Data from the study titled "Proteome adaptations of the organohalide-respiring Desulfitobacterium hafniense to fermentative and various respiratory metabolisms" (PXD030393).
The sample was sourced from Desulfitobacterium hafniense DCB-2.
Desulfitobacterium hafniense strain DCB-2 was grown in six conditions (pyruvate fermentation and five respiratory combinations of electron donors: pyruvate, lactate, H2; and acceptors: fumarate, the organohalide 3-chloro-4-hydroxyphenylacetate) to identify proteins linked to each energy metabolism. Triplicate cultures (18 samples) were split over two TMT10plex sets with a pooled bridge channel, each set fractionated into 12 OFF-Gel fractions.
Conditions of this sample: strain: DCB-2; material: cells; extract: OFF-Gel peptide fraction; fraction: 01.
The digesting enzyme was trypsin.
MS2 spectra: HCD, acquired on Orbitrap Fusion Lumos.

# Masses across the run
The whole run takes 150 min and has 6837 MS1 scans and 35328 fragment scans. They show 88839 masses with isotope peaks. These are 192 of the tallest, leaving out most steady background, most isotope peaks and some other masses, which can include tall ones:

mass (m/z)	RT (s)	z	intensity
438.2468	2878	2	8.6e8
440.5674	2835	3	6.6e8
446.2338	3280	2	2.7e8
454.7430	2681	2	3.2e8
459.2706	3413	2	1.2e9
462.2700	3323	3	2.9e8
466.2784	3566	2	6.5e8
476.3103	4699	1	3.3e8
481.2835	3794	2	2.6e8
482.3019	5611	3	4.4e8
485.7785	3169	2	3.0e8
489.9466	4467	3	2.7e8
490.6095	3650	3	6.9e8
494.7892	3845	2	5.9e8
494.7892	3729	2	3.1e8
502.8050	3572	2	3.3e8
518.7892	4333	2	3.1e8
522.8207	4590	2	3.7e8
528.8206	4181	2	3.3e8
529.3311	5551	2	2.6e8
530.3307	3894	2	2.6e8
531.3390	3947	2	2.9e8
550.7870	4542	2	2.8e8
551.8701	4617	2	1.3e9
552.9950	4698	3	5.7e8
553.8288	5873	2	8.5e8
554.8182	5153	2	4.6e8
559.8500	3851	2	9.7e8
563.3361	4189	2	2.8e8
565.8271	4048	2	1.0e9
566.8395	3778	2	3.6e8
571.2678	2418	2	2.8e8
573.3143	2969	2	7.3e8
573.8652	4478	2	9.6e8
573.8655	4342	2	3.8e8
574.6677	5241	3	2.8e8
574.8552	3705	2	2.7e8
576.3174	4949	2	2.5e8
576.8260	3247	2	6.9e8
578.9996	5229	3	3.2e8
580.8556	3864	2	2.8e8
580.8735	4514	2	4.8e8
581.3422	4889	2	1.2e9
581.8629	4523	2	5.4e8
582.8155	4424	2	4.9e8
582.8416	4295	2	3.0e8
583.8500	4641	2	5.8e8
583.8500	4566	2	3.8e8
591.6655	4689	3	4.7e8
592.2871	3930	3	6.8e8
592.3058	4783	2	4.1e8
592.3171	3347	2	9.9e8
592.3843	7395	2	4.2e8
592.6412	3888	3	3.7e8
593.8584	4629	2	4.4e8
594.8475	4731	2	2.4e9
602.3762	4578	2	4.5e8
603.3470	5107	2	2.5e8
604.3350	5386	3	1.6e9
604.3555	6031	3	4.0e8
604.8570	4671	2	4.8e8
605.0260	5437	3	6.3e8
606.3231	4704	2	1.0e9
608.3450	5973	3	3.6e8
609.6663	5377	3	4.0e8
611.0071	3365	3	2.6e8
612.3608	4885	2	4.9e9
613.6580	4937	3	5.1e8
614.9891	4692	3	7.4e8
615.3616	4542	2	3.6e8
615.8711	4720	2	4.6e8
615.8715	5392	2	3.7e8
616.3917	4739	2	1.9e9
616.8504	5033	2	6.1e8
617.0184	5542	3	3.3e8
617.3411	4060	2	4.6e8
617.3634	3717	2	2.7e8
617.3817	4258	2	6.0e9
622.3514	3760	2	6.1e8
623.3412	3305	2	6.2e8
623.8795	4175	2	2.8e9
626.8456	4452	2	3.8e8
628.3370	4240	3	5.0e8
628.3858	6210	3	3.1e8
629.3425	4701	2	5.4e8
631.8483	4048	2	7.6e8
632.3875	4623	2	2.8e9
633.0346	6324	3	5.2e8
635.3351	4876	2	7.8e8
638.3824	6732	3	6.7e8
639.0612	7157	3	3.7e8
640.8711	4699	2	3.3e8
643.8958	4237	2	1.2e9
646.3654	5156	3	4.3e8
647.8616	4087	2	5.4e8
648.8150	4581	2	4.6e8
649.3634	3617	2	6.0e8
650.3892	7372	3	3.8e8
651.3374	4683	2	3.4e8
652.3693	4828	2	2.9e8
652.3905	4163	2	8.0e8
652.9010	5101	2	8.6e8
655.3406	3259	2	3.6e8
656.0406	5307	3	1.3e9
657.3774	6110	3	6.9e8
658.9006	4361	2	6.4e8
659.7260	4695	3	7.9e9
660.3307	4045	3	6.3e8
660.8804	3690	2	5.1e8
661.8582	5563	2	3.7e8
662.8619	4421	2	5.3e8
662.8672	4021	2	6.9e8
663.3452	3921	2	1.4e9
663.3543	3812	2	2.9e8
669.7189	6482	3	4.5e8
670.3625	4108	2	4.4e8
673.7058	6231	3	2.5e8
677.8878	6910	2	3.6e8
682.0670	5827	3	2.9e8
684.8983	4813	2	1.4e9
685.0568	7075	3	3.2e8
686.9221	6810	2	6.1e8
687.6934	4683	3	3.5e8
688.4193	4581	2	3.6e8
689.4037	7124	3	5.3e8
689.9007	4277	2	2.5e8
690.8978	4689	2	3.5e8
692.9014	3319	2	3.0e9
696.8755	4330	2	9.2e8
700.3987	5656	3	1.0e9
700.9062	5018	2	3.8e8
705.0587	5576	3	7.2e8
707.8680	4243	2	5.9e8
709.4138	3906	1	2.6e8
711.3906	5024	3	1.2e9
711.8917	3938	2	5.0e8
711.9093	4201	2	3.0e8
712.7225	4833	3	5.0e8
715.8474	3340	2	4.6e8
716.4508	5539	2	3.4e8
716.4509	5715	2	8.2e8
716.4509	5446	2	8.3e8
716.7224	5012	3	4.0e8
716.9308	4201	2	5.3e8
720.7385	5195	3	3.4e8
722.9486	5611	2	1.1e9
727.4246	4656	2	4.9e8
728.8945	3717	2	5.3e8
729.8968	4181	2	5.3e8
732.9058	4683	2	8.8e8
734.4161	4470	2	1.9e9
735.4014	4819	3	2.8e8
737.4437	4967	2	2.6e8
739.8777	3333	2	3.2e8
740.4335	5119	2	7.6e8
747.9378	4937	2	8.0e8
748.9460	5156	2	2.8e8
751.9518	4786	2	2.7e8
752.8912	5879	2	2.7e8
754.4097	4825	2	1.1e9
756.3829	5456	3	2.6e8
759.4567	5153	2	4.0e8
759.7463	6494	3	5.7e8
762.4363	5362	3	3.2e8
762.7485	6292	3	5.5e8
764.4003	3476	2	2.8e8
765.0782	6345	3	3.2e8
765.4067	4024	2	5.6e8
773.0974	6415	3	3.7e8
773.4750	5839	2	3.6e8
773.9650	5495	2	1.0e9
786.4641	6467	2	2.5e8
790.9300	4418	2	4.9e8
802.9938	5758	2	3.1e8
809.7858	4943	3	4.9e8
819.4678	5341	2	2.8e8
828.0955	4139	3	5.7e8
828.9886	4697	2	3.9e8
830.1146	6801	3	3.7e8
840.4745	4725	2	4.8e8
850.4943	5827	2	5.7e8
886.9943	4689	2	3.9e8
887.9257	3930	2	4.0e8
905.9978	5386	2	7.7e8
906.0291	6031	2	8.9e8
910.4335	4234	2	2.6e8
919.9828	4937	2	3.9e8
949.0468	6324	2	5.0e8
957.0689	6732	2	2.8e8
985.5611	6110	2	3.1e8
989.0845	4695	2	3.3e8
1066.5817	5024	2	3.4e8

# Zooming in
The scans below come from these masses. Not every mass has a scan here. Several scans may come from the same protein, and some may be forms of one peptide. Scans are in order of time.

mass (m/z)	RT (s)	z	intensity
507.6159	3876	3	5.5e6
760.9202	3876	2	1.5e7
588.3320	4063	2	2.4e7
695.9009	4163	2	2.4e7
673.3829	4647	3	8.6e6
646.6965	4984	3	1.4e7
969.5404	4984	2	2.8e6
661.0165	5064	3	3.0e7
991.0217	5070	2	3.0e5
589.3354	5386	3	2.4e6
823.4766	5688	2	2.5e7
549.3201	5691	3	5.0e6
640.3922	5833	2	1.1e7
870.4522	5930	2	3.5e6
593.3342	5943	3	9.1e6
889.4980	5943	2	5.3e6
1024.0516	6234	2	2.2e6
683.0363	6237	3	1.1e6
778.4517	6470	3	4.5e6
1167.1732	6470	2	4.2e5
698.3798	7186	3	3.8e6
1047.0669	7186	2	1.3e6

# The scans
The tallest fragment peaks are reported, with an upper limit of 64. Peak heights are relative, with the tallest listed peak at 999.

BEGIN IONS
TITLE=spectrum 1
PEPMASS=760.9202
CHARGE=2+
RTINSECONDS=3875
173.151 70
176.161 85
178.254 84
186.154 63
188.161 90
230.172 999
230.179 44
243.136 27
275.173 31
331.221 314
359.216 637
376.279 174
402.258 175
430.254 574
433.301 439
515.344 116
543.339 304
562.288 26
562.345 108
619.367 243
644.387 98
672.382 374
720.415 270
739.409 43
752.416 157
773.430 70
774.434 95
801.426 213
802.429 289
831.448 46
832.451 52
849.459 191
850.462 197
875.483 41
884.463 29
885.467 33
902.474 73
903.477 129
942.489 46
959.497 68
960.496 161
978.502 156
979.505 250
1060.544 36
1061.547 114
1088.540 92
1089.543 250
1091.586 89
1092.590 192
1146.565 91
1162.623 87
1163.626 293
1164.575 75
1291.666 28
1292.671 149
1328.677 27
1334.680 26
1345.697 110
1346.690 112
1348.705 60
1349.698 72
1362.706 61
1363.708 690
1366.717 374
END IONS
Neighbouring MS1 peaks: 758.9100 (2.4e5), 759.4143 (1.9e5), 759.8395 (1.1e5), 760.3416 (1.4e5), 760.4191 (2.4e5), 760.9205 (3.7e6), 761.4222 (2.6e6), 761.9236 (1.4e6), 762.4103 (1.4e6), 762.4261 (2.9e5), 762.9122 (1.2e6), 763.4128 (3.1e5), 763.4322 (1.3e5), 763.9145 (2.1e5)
Fragment annotation: 376.279 = y1 +K(tmt) | 433.301 = y2 +G | 562.345 = y3 +E | 619.367 = y4 +G | 720.415 = y5 +T | 849.459 = y6 +E | 978.502 = y7 +E | 1091.586 = y8 +L | 1162.623 = y9 +A | 359.216 = b1 +(tmt)-E | 430.254 = b2 +A | 543.339 = b3 +L | 672.382 = b4 +E | 801.426 = b5 +E | 902.474 = b6 +T | 959.497 = b7 +G | 1088.540 = b8 +E | 831.448 = y6-H2O | 960.496 = y7-H2O | 884.463 = b6-H2O | 331.221 = a1 | 402.258 = a2 | 515.344 = a3 | 644.387 = a4 | 773.430 = a5 | 1060.544 = a8 | 243.136 = LE internal | 230.172 = cleaved tag | 850.462 = y6 isotope
Assignment: (tmt)-EALEETGEGK(tmt) (0.99)

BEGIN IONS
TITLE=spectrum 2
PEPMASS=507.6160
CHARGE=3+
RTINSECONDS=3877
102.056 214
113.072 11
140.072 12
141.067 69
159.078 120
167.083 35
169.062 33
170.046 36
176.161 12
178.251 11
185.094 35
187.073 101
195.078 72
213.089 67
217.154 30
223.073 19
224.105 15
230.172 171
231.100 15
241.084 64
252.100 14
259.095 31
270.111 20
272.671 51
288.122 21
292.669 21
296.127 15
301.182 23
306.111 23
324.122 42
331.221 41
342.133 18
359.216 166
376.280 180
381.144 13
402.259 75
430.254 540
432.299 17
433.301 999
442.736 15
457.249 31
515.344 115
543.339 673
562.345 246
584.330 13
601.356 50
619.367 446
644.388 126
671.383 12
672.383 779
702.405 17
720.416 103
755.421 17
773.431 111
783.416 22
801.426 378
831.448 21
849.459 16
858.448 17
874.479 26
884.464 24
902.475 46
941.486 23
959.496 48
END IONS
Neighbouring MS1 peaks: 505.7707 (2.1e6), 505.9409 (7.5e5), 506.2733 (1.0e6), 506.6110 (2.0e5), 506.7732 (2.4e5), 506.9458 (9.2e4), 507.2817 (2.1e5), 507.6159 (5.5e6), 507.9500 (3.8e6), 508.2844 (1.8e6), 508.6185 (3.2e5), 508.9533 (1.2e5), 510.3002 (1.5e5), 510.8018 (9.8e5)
Same neutral mass as scan 1, in a different charge state and at about the same time. Shared peaks include that scan's b6, b7, y1, y2, y3, y4, y5 and y6.
Fragment annotation: 376.280 = y1 +K(tmt) | 433.301 = y2 +G | 217.154 = y2 2+ | 562.345 = y3 +E | 619.367 = y4 +G | 720.416 = y5 +T | 849.459 = y6 +E | 359.216 = b1 +(tmt)-E | 430.254 = b2 +A | 543.339 = b3 +L | 672.383 = b4 +E | 801.426 = b5 +E | 902.475 = b6 +T | 959.496 = b7 +G | 272.671 = y3-H2O 2+ | 601.356 = y4-H2O | 301.182 = y4-H2O 2+ | 702.405 = y5-H2O | 831.448 = y6-H2O | 783.416 = b5-H2O | 884.464 = b6-H2O | 941.486 = b7-H2O | 331.221 = a1 | 402.259 = a2 | 515.344 = a3 | 644.388 = a4 | 773.431 = a5 | 874.479 = a6 | 141.067 = TG-H2O internal | 159.078 = TG internal | 169.062 = GE-H2O internal | 187.073 = GE internal | 213.089 = ET-H2O internal | 231.100 = ET internal | 241.084 = EE-H2O internal | 259.095 = EE internal | 270.111 = ETG-H2O internal | 288.122 = ETG internal | 102.056 = E immonium | 230.172 = cleaved tag
Assignment: (tmt)-EALEETGEGK(tmt) (0.99)

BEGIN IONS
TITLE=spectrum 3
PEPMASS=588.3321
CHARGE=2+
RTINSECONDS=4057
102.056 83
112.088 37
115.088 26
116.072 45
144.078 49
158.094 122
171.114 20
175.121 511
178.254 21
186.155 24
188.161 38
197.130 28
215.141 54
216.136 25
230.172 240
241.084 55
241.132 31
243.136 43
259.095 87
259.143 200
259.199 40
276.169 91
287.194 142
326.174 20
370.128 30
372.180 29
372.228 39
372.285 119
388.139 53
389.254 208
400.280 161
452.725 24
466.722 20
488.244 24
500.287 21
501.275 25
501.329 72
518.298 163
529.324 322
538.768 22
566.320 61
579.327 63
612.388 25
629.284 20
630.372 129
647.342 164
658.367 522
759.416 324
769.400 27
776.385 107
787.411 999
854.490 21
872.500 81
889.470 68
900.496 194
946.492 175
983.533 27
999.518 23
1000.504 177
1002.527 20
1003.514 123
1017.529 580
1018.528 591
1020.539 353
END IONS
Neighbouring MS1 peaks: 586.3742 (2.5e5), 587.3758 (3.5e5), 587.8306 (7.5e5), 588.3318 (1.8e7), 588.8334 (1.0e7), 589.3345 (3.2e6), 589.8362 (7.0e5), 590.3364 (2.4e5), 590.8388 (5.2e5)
Fragment annotation: 175.121 = y1 +R | 276.169 = y2 +T | 389.254 = y3 +I | 518.298 = y4 +E | 647.342 = y5 +E | 776.385 = y6 +E | 889.470 = y7 +I | 287.194 = b1 +(tmt)-G | 400.280 = b2 +I | 529.324 = b3 +E | 658.367 = b4 +E | 787.411 = b5 +E | 900.496 = b6 +I | 158.094 = y1-NH3 | 259.143 = y2-NH3 | 372.228 = y3-NH3 | 500.287 = y4-H2O | 501.275 = y4-NH3 | 769.400 = b5-H2O | 983.533 = b7-H2O | 259.199 = a1 | 372.285 = a2 | 501.329 = a3 | 630.372 = a4 | 759.416 = a5 | 872.500 = a6 | 579.327 = precursor-H2O 2+ | 197.130 = IT-H2O internal | 215.141 = IT internal | 241.084 = EE-H2O internal | 243.136 = IE internal | 259.095 = EE internal | 370.128 = EEE-H2O internal | 372.180 = IEE internal | 388.139 = EEE internal | 102.056 = E immonium | 112.088 = R-NH3 immonium | 230.172 = cleaved tag
Assignment: (tmt)-GIEEEITR (0.99)

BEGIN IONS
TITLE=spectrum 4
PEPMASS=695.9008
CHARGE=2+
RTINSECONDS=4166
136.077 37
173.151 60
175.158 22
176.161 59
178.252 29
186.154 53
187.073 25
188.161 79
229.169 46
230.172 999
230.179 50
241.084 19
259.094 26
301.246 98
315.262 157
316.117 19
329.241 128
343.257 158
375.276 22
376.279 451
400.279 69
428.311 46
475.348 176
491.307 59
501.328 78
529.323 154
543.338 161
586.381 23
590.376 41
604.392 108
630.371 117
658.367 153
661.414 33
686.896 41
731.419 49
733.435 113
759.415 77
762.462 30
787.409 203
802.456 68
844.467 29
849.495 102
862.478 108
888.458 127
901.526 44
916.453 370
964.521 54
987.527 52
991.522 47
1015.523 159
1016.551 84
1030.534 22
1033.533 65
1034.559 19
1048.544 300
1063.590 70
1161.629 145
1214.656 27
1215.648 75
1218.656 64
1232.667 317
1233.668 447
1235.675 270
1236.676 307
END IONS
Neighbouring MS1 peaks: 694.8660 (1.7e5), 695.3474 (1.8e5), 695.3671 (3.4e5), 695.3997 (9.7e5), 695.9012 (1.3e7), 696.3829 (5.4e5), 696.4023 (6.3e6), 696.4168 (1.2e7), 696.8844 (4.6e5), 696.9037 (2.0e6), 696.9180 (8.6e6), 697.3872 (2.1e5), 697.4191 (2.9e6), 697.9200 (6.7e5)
Fragment annotation: 376.279 = y1 +K(tmt) | 475.348 = y2 +V | 604.392 = y3 +E | 733.435 = y4 +E | 862.478 = y5 +E | 991.522 = y6 +E | 1048.544 = y7 +G | 343.257 = b1 +(tmt)-L | 400.279 = b2 +G | 529.323 = b3 +E | 658.367 = b4 +E | 787.409 = b5 +E | 916.453 = b6 +E | 1015.523 = b7 +V | 586.381 = y3-H2O | 844.467 = y5-H2O | 1030.534 = y7-H2O | 315.262 = a1 | 501.328 = a3 | 630.371 = a4 | 759.415 = a5 | 888.458 = a6 | 987.527 = a7 | 686.896 = precursor-H2O 2+ | 316.117 = GEE internal | 230.172 = cleaved tag
Assignment: (tmt)-LGEEEEVK(tmt) (0.99)

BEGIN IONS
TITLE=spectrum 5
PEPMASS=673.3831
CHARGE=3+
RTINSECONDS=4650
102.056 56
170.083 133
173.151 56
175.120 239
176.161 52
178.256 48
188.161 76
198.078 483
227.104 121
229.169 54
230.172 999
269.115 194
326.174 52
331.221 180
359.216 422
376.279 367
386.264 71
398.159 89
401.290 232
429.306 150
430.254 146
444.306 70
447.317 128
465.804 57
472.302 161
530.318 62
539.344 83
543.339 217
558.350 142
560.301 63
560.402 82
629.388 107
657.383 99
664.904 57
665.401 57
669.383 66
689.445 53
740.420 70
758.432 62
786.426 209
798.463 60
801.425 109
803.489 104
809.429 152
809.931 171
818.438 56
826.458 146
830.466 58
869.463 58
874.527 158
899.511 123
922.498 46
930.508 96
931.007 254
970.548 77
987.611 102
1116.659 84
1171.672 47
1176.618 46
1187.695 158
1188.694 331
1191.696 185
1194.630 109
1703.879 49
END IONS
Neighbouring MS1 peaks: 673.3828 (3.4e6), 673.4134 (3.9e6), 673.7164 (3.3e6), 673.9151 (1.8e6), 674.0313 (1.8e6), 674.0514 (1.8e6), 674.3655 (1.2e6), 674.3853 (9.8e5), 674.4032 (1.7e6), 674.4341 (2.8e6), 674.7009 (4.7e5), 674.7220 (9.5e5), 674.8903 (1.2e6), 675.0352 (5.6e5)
Relative to scan 2, the neutral mass is about 497.30 Da heavier. The peaks in common include that scan's b1, b2, b3 and b5. Shifted by that mass, divided by the ion's charge: scan 2's y2 2+ to 465.804 (y6 2+ here), y4 to 1116.659 (y8 here).
Fragment annotation: 175.120 = y1 +R | 401.290 = y3 +IL | 465.804 = y6 2+ +GK(tmt)D | 1116.659 = y8 +GE | 830.466 = y13 2+ | 359.216 = b1 +(tmt)-E | 430.254 = b2 +A | 543.339 = b3 +L | 801.425 = b5 +EE | 809.429 = b11 2+ | 786.426 = y12-NH3 2+ | 331.221 = a1 | 530.318 = GK(tmt)D internal | 102.056 = E immonium | 230.172 = cleaved tag | 809.931 = b11 2+ isotope
Assignment: (tmt)-EALEETGEGK(tmt)DILR (0.99)

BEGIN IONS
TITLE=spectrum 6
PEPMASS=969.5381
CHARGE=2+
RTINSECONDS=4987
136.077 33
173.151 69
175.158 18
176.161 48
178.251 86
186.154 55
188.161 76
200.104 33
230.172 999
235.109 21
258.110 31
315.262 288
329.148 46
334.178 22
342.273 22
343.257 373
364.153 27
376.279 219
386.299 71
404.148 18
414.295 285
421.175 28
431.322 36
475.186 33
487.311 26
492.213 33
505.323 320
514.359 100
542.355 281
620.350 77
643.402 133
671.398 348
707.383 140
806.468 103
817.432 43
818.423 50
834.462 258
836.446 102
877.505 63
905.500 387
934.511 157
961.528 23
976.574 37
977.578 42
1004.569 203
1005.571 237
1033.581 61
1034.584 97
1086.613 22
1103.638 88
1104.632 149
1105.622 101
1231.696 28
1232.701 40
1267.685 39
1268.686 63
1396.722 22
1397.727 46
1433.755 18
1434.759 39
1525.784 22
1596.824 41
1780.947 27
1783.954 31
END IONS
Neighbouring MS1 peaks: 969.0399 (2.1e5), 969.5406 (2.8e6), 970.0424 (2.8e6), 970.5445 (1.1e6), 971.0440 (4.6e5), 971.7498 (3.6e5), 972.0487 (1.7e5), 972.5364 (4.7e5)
Fragment annotation: 376.279 = y1 +K(tmt) | 505.323 = y2 +E | 620.350 = y3 +D | 707.383 = y4 +S | 934.511 = y6 +VQ | 1033.581 = y7 +V | 1267.685 = y9 +YA | 1396.722 = y10 +E | 343.257 = b1 +(tmt)-L | 414.295 = b2 +A | 542.355 = b3 +Q | 671.398 = b4 +E | 834.462 = b5 +Y | 905.500 = b6 +A | 1004.569 = b7 +V | 1103.638 = b8 +V | 1231.696 = b9 +Q | 1433.755 = b11 +SD | 487.311 = y2-H2O | 818.423 = y5-NH3 | 817.432 = b5-NH3 | 1086.613 = b8-NH3 | 315.262 = a1 | 386.299 = a2 | 514.359 = a3 | 643.402 = a4 | 806.468 = a5 | 877.505 = a6 | 976.574 = a7 | 200.104 = AQ internal | 235.109 = YA internal | 258.110 = QE internal | 329.148 = AQE internal | 334.178 = YAV internal | 364.153 = EYA internal | 421.175 = QEY internal | 492.213 = AQEY internal | 136.077 = Y immonium | 230.172 = cleaved tag | 977.578 = a7 isotope | 1005.571 = b7 isotope | 1232.701 = b9 isotope
Assignment: (tmt)-LAQEYAVVQSDEK(tmt) (0.99)

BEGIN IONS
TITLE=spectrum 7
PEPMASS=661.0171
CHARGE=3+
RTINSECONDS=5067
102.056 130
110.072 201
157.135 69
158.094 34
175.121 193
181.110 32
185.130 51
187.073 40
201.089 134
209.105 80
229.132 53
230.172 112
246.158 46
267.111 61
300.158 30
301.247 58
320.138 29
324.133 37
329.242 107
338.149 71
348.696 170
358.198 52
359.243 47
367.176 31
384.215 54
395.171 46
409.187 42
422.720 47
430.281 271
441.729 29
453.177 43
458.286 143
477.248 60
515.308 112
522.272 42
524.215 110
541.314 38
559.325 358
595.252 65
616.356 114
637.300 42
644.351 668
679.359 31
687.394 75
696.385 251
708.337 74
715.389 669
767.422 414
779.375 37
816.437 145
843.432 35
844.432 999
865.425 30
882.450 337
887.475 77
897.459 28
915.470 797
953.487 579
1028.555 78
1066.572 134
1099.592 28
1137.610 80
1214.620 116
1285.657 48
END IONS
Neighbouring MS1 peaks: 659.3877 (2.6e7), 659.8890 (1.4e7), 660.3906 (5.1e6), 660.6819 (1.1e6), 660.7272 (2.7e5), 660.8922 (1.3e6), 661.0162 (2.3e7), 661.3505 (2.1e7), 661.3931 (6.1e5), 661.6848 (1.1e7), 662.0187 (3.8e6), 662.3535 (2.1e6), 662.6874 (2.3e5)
Fragment annotation: 175.121 = y1 +R | 246.158 = y2 +A | 359.243 = y3 +L | 430.281 = y4 +A | 559.325 = y5 +E | 696.385 = y6 +H | 348.696 = y6 2+ | 767.422 = y7 +A | 384.215 = y7 2+ | 882.450 = y8 +D | 441.729 = y8 2+ | 953.487 = y9 +A | 477.248 = y9 2+ | 1066.572 = y10 +I | 1137.610 = y11 +A | 329.242 = b1 +(tmt)-V | 458.286 = b2 +E | 515.308 = b3 +G | 644.351 = b4 +E | 715.389 = b5 +A | 844.432 = b6 +E | 915.470 = b7 +A | 1028.555 = b8 +I | 1099.592 = b9 +A | 1214.620 = b10 +D | 1285.657 = b11 +A | 158.094 = y1-NH3 | 229.132 = y2-NH3 | 541.314 = y5-H2O | 679.359 = y6-NH3 | 865.425 = y8-NH3 | 897.459 = b7-H2O | 301.247 = a1 | 616.356 = a4 | 687.394 = a5 | 816.437 = a6 | 887.475 = a7 | 157.135 = AI-CO internal | 181.110 = AH-CO internal | 185.130 = AI internal | 187.073 = EG internal | 201.089 = EA internal | 209.105 = AH internal | 267.111 = HE internal | 300.158 = IAD internal | 320.138 = AHE-H2O internal | 324.133 = DAH internal | 338.149 = AHE internal | 395.171 = ADAH internal | 409.187 = AHEA internal | 453.177 = DAHE internal | 102.056 = E immonium | 110.072 = H immonium | 230.172 = cleaved tag
Assignment: (tmt)-VEGEAEAIADAHEALAR (0.99)

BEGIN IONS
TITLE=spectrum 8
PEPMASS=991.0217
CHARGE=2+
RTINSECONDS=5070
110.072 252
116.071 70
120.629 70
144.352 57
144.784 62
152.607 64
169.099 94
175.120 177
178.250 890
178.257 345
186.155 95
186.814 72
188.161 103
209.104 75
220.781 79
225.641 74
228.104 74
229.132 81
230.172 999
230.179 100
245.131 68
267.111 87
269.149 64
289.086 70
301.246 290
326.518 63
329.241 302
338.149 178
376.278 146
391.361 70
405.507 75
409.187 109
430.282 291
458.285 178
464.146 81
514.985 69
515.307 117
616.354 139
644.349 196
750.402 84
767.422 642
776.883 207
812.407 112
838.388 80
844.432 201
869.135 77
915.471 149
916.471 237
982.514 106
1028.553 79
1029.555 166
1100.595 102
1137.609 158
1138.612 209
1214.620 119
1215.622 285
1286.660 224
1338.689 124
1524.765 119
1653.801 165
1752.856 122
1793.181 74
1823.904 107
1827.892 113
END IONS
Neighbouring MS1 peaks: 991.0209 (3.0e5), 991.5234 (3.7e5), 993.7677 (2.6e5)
Same neutral mass as scan 7, in a different charge state and at about the same time. The peaks in common include scan 7's b6, b7, b8, b10, y1, y4, y7 and y11.
Fragment annotation: 175.120 = y1 +R | 430.282 = y4 +ALA | 767.422 = y7 +AHE | 1137.609 = y11 | 329.241 = b1 +(tmt)-V | 458.285 = b2 +E | 515.307 = b3 +G | 644.349 = b4 +E | 844.432 = b6 +AE | 915.471 = b7 +A | 1028.553 = b8 +I | 1214.620 = b10 +AD | 229.132 = y2-NH3 | 750.402 = y7-NH3 | 301.246 = a1 | 616.354 = a4 | 982.514 = precursor-NH3 2+ | 338.149 = AHE internal | 409.187 = AHEA internal | 110.072 = H immonium | 230.172 = cleaved tag | 1138.612 = y11 isotope
Assignment: (tmt)-VEGEAEAIADAHEALAR (0.99)

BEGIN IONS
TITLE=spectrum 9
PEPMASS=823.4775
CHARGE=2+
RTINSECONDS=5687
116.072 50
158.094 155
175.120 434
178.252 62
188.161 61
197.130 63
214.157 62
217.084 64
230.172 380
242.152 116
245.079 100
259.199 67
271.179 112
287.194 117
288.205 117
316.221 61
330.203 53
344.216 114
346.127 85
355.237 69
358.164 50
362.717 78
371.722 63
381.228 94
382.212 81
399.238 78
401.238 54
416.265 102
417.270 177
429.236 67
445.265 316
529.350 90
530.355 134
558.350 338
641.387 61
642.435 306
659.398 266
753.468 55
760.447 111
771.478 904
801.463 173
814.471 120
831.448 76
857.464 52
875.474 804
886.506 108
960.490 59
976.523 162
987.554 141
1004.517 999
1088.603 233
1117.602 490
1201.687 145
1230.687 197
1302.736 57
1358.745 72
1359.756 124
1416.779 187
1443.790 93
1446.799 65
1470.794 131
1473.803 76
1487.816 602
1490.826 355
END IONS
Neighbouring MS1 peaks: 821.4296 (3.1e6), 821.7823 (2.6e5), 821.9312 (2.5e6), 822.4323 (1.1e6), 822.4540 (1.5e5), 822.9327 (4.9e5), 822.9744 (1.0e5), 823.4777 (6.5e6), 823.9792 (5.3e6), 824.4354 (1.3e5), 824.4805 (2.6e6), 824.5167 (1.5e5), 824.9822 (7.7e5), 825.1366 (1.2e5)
Fragment annotation: 175.120 = y1 +R | 288.205 = y2 +I | 416.265 = y3 +Q | 529.350 = y4 +L | 642.435 = y5 +L | 771.478 = y6 +E | 886.506 = y7 +D | 987.554 = y8 +T | 1088.603 = y9 +T | 1201.687 = y10 +L | 1302.736 = y11 +T | 1359.756 = y12 +G | 287.194 = b1 +(tmt)-G | 344.216 = b2 +G | 445.265 = b3 +T | 558.350 = b4 +L | 659.398 = b5 +T | 760.447 = b6 +T | 875.474 = b7 +D | 1004.517 = b8 +E | 1117.602 = b9 +L | 1230.687 = b10 +L | 1358.745 = b11 +Q | 158.094 = y1-NH3 | 271.179 = y2-NH3 | 399.238 = y3-NH3 | 753.468 = y6-H2O | 641.387 = b5-H2O | 857.464 = b7-H2O | 259.199 = a1 | 316.221 = a2 | 417.270 = a3 | 530.355 = a4 | 976.523 = a8 | 814.471 = precursor-H2O 2+ | 214.157 = LQ-CO internal | 217.084 = TD internal | 242.152 = LQ internal | 245.079 = DE internal | 346.127 = TDE internal | 355.237 = LLQ internal | 358.164 = DEL internal | 230.172 = cleaved tag
Assignment: (tmt)-GGTLTTDELLQIR (0.99)

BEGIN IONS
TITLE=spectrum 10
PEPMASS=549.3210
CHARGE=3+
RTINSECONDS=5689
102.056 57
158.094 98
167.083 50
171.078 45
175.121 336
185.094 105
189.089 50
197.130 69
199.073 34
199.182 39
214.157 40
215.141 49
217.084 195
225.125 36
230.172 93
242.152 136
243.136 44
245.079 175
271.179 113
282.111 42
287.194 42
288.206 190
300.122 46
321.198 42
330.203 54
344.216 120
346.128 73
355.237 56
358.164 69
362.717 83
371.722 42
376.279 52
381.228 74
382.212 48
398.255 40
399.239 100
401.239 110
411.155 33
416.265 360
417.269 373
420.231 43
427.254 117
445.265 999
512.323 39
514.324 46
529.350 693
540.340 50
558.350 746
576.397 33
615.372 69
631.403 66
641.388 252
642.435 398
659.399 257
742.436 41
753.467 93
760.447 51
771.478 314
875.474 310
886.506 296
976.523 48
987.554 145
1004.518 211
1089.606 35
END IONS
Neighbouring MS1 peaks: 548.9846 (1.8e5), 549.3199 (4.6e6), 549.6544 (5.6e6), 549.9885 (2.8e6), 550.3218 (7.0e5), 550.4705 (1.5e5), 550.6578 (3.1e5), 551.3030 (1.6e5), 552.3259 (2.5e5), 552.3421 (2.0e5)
Same neutral mass as scan 9, in a different charge state and at about the same time. Recurring here: that scan's y1, y2, y3, y4, y5, y6, y7 and y8.
Fragment annotation: 175.121 = y1 +R | 288.206 = y2 +I | 416.265 = y3 +Q | 529.350 = y4 +L | 642.435 = y5 +L | 771.478 = y6 +E | 886.506 = y7 +D | 987.554 = y8 +T | 287.194 = b1 +(tmt)-G | 344.216 = b2 +G | 445.265 = b3 +T | 558.350 = b4 +L | 659.399 = b5 +T | 760.447 = b6 +T | 875.474 = b7 +D | 1004.518 = b8 +E | 158.094 = y1-NH3 | 271.179 = y2-NH3 | 398.255 = y3-H2O | 399.239 = y3-NH3 | 512.323 = y4-NH3 | 753.467 = y6-H2O | 427.254 = b3-H2O | 540.340 = b4-H2O | 641.388 = b5-H2O | 742.436 = b6-H2O | 417.269 = a3 | 631.403 = a5 | 976.523 = a8 | 189.089 = TD-CO internal | 197.130 = TL-H2O internal | 199.073 = TD-H2O internal | 214.157 = LQ-CO internal | 215.141 = TL internal | 217.084 = TD internal | 225.125 = EL-H2O internal | 242.152 = LQ internal | 243.136 = EL internal | 245.079 = DE internal | 346.128 = TDE internal | 355.237 = LLQ internal | 358.164 = DEL internal | 102.056 = E immonium | 230.172 = cleaved tag
Assignment: (tmt)-GGTLTTDELLQIR (0.99)

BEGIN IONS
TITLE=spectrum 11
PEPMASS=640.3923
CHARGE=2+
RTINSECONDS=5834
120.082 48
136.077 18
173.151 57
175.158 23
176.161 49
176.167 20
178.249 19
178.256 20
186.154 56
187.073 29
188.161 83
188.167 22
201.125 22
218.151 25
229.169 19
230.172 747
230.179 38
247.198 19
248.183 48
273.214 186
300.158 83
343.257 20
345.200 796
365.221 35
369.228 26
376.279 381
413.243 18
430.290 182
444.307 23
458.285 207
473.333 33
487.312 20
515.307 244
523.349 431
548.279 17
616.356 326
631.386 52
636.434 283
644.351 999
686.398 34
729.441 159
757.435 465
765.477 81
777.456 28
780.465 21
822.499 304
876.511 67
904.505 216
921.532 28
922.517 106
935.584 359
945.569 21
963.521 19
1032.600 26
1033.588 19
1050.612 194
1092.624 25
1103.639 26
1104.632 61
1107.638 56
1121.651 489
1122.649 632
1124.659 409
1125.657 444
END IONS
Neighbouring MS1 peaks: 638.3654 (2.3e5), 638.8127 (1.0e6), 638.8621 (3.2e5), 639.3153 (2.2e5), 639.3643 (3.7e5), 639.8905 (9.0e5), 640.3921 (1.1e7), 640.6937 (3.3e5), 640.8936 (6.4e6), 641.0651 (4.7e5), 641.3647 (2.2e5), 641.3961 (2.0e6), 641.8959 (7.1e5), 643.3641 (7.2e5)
Fragment annotation: 376.279 = y1 +K(tmt) | 523.349 = y2 +F | 636.434 = y3 +I | 765.477 = y4 +E | 822.499 = y5 +G | 935.584 = y6 +L | 345.200 = b1 +(tmt)-D | 458.285 = b2 +L | 515.307 = b3 +G | 644.351 = b4 +E | 757.435 = b5 +I | 904.505 = b6 +F | 430.290 = a2 | 487.312 = a3 | 616.356 = a4 | 729.441 = a5 | 876.511 = a6 | 631.386 = precursor-H2O 2+ | 187.073 = GE internal | 300.158 = LGE internal | 413.243 = LGEI internal | 120.082 = F immonium | 230.172 = cleaved tag
Assignment: (tmt)-DLGEIFK(tmt) (0.99)

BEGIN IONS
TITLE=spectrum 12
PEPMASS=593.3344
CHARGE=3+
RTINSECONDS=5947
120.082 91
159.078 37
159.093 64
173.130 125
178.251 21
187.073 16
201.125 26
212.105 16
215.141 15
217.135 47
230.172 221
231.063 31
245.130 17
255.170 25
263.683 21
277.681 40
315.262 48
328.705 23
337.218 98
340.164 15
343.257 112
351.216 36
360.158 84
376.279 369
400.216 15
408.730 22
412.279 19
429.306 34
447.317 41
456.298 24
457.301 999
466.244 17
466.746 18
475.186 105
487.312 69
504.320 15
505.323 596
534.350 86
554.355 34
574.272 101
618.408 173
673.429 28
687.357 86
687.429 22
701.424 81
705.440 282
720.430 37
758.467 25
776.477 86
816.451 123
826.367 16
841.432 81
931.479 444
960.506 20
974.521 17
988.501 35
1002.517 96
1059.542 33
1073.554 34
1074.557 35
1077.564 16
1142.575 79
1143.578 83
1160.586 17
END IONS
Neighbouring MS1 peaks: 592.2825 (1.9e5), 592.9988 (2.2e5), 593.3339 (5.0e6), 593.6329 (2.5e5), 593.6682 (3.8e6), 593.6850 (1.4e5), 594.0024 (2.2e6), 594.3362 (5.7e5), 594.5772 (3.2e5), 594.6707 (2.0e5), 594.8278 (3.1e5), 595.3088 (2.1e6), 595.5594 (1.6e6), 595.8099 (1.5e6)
Fragment annotation: 376.279 = y1 +K(tmt) | 505.323 = y2 +E | 618.408 = y3 +L | 705.440 = y4 +S | 776.477 = y5 +A | 1077.564 = y8 +DDA | 343.257 = b1 +(tmt)-I | 457.301 = b2 +N | 554.355 = b3 +P | 701.424 = b4 +F | 816.451 = b5 +D | 931.479 = b6 +D | 1002.517 = b7 +A | 1073.554 = b8 +A | 1160.586 = b9 +S | 487.312 = y2-H2O | 687.429 = y4-H2O | 758.467 = y5-H2O | 1142.575 = b9-H2O | 315.262 = a1 | 429.306 = a2 | 673.429 = a4 | 974.521 = a7 | 159.078 = AS internal | 173.130 = SL-CO internal | 187.073 = DA internal | 201.125 = SL internal | 212.105 = NP internal | 217.135 = PF-CO internal | 231.063 = DD internal | 245.130 = PF internal | 360.158 = PFD internal | 475.186 = PFDD internal | 120.082 = F immonium | 230.172 = cleaved tag | 1074.557 = b8 isotope | 1143.578 = b9-H2O isotope
Assignment: (tmt)-INPFDDAASLEK(tmt) (0.99)

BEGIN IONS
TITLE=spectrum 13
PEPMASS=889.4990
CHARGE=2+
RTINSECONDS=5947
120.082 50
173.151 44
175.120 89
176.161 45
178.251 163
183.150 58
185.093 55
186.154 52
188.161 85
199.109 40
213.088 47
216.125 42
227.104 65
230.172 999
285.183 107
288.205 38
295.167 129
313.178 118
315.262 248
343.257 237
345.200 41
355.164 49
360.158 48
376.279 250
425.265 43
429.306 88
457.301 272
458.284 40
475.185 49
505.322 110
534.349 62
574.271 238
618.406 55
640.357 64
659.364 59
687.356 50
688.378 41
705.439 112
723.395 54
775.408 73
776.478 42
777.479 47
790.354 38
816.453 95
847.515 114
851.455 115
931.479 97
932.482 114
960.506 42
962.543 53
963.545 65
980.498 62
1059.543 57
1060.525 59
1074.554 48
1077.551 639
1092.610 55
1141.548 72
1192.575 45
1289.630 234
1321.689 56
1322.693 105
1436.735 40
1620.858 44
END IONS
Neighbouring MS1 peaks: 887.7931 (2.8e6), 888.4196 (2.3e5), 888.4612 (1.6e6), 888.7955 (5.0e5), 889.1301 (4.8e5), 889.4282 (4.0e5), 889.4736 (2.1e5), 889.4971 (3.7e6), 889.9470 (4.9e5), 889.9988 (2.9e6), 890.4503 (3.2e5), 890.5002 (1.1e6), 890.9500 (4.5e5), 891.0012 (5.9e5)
Same neutral mass as scan 12, at another charge and at about the same time. Shared peaks include that scan's b2, b5, b6, y1, y2, y3, y4 and y5.
Fragment annotation: 376.279 = y1 +K(tmt) | 505.322 = y2 +E | 618.406 = y3 +L | 705.439 = y4 +S | 776.478 = y5 +A | 847.515 = y6 +A | 962.543 = y7 +D | 1321.689 = y10 +PFD | 343.257 = b1 +(tmt)-I | 457.301 = b2 +N | 816.453 = b5 +PFD | 931.479 = b6 +D | 315.262 = a1 | 429.306 = a2 | 360.158 = PFD internal | 475.185 = PFDD internal | 120.082 = F immonium | 230.172 = cleaved tag | 932.482 = b6 isotope | 963.545 = y7 isotope
Assignment: (tmt)-INPFDDAASLEK(tmt) (0.99)

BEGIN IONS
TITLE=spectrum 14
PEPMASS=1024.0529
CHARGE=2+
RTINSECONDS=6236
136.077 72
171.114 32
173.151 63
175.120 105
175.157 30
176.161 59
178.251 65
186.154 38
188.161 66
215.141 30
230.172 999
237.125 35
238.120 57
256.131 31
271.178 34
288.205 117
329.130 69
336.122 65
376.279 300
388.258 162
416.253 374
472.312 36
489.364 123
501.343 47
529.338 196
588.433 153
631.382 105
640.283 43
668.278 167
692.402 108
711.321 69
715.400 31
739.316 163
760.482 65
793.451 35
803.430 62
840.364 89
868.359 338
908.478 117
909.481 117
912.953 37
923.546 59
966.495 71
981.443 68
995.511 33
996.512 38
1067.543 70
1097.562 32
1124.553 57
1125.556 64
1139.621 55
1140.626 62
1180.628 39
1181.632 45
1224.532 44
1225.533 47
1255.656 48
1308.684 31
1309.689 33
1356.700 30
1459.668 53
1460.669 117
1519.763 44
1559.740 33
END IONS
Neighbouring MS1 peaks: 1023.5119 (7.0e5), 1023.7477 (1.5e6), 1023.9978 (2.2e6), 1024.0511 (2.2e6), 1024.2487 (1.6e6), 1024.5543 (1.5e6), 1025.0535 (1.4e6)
Fragment annotation: 376.279 = y1 +K(tmt) | 489.364 = y2 +I | 588.433 = y3 +V | 760.482 = y5 +GD | 923.546 = y6 +Y | 1139.621 = y8 +SE | 416.253 = b1 +(tmt)-W | 529.338 = b2 +L | 692.402 = b3 +Y | 793.451 = b4 +T | 908.478 = b5 +D | 995.511 = b6 +S | 1124.553 = b7 +E | 1459.668 = b10 +YGD | 388.258 = a1 | 501.343 = a2 | 336.122 = YGD internal | 136.077 = Y immonium | 230.172 = cleaved tag | 909.481 = b5 isotope | 996.512 = b6 isotope | 1125.556 = b7 isotope | 1140.626 = y8 isotope
Assignment: (tmt)-WLYTDSEYGDVIK(tmt) (0.99)

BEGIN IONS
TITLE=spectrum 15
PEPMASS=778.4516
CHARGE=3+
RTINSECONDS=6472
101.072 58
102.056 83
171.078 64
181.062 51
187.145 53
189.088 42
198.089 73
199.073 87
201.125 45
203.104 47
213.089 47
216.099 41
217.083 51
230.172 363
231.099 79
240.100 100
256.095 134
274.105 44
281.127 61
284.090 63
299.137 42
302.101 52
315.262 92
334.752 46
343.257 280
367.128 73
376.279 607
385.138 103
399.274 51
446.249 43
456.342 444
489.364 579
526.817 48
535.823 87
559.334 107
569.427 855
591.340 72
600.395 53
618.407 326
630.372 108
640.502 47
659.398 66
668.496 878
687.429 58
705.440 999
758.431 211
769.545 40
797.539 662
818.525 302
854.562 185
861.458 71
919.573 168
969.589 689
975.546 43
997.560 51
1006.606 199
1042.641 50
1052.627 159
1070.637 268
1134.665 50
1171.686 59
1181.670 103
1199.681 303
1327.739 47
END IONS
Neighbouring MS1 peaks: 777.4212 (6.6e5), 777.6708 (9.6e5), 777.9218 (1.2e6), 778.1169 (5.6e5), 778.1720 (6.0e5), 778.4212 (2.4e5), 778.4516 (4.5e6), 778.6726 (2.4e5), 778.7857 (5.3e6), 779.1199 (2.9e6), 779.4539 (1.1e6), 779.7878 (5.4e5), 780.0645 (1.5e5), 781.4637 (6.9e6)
Fragment annotation: 376.279 = y1 +K(tmt) | 489.364 = y2 +L | 618.407 = y3 +E | 705.440 = y4 +S | 818.525 = y5 +L | 919.573 = y6 +T | 1006.606 = y7 +S | 1134.665 = y8 +Q | 343.257 = b1 +(tmt)-I | 456.342 = b2 +I | 569.427 = b3 +L | 668.496 = b4 +V | 797.539 = b5 +E | 854.562 = b6 +G | 969.589 = b7 +D | 1070.637 = b8 +T | 1199.681 = b9 +E | 1327.739 = b10 +Q | 600.395 = y3-H2O | 687.429 = y4-H2O | 1052.627 = b8-H2O | 1181.670 = b9-H2O | 315.262 = a1 | 640.502 = a4 | 769.545 = a5 | 1042.641 = a8 | 1171.686 = a9 | 171.078 = ST-H2O internal | 189.088 = ST internal | 198.089 = QS-H2O internal | 199.073 = DT-H2O internal | 201.125 = LS internal | 203.104 = TE-CO internal | 213.089 = TE-H2O internal | 216.099 = QS internal | 217.083 = DT internal | 231.099 = TE internal | 256.095 = GDT-H2O internal | 274.105 = GDT internal | 284.090 = EGD-H2O internal | 302.101 = EGD internal | 101.072 = Q immonium | 102.056 = E immonium | 230.172 = cleaved tag
Assignment: (tmt)-IILVEGDTEQSTLSELK(tmt) (0.99)

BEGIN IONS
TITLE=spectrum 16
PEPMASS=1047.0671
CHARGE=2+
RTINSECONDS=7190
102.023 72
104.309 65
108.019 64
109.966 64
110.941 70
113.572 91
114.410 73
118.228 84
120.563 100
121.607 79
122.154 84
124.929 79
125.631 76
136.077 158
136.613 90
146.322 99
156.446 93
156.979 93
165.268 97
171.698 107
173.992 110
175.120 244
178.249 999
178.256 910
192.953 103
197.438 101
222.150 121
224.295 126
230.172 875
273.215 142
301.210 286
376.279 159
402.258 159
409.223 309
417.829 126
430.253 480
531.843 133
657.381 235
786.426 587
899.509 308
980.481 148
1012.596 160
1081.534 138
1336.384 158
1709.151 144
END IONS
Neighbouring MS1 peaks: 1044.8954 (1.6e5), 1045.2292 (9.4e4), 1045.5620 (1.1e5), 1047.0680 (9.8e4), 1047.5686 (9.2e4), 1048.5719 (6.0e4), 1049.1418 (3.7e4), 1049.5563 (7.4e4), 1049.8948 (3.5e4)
Fragment annotation: 175.120 = y1 +R | 409.223 = y3 +FS | 980.481 = y9 | 1081.534 = y10 +T | 301.210 = b1 +(tmt)-A | 430.253 = b2 +E | 657.381 = b4 +LN | 786.426 = b5 +E | 899.509 = b6 +I | 1012.596 = b7 +L | 273.215 = a1 | 402.258 = a2 | 230.172 = cleaved tag
Assignment: (tmt)-AELNEILTNTLAGDFSR (0.99)

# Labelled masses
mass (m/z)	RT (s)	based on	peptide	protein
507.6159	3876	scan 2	(tmt)-EALEETGEGK(tmt)	mutS2
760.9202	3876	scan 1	(tmt)-EALEETGEGK(tmt)	mutS2
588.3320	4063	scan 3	(tmt)-GIEEEITR	mutS2
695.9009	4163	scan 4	(tmt)-LGEEEEVK(tmt)	Putative RNA methylase (B8G1K8)
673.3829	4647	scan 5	(tmt)-EALEETGEGK(tmt)DILR	mutS2
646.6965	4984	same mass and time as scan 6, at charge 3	(tmt)-LAQEYAVVQSDEK(tmt)	ATP-dependent endonuclease of the OLD family-like protein (B8FVQ2)
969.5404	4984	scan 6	(tmt)-LAQEYAVVQSDEK(tmt)	ATP-dependent endonuclease of the OLD family-like protein (B8FVQ2)
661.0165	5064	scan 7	(tmt)-VEGEAEAIADAHEALAR	mutS2
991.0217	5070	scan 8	(tmt)-VEGEAEAIADAHEALAR	mutS2
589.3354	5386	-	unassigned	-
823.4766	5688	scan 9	(tmt)-GGTLTTDELLQIR	mutS2
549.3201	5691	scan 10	(tmt)-GGTLTTDELLQIR	mutS2
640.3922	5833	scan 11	(tmt)-DLGEIFK(tmt)	Putative RNA methylase (B8G1K8)
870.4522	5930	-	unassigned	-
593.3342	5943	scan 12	(tmt)-INPFDDAASLEK(tmt)	ATP-dependent endonuclease of the OLD family-like protein (B8FVQ2)
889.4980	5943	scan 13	(tmt)-INPFDDAASLEK(tmt)	ATP-dependent endonuclease of the OLD family-like protein (B8FVQ2)
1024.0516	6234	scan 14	(tmt)-WLYTDSEYGDVIK(tmt)	ATP-dependent endonuclease of the OLD family-like protein (B8FVQ2)
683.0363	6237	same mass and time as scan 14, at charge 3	(tmt)-WLYTDSEYGDVIK(tmt)	ATP-dependent endonuclease of the OLD family-like protein (B8FVQ2)
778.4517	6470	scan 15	(tmt)-IILVEGDTEQSTLSELK(tmt)	ATP-dependent endonuclease of the OLD family-like protein (B8FVQ2)
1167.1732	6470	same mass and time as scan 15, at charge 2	(tmt)-IILVEGDTEQSTLSELK(tmt)	ATP-dependent endonuclease of the OLD family-like protein (B8FVQ2)
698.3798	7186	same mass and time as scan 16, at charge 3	(tmt)-AELNEILTNTLAGDFSR	ATP-dependent endonuclease of the OLD family-like protein (B8FVQ2)
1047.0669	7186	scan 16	(tmt)-AELNEILTNTLAGDFSR	ATP-dependent endonuclease of the OLD family-like protein (B8FVQ2)

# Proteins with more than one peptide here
- Scans 1, 2, 3, 5, 7, 8, 9 and 10: 5 peptides of Endonuclease MutS2 (mutS2, B8G0M9). These scans cover residues 47-60, 83-95, 130-137 and 258-274 of its 789 residues.
- Scans 4 and 11: 2 peptides of Putative RNA methylase (Dhaf_3242, B8G1K8). These scans cover residues 310-317 and 322-328 of its 382 residues.
- Scans 6, 12, 13, 14, 15 and 16: 5 peptides of ATP-dependent endonuclease of the OLD family-like protein (Dhaf_4449, B8FVQ2). These scans cover residues 89-101, 147-158, 393-409, 518-534 and 545-557 of its 564 residues.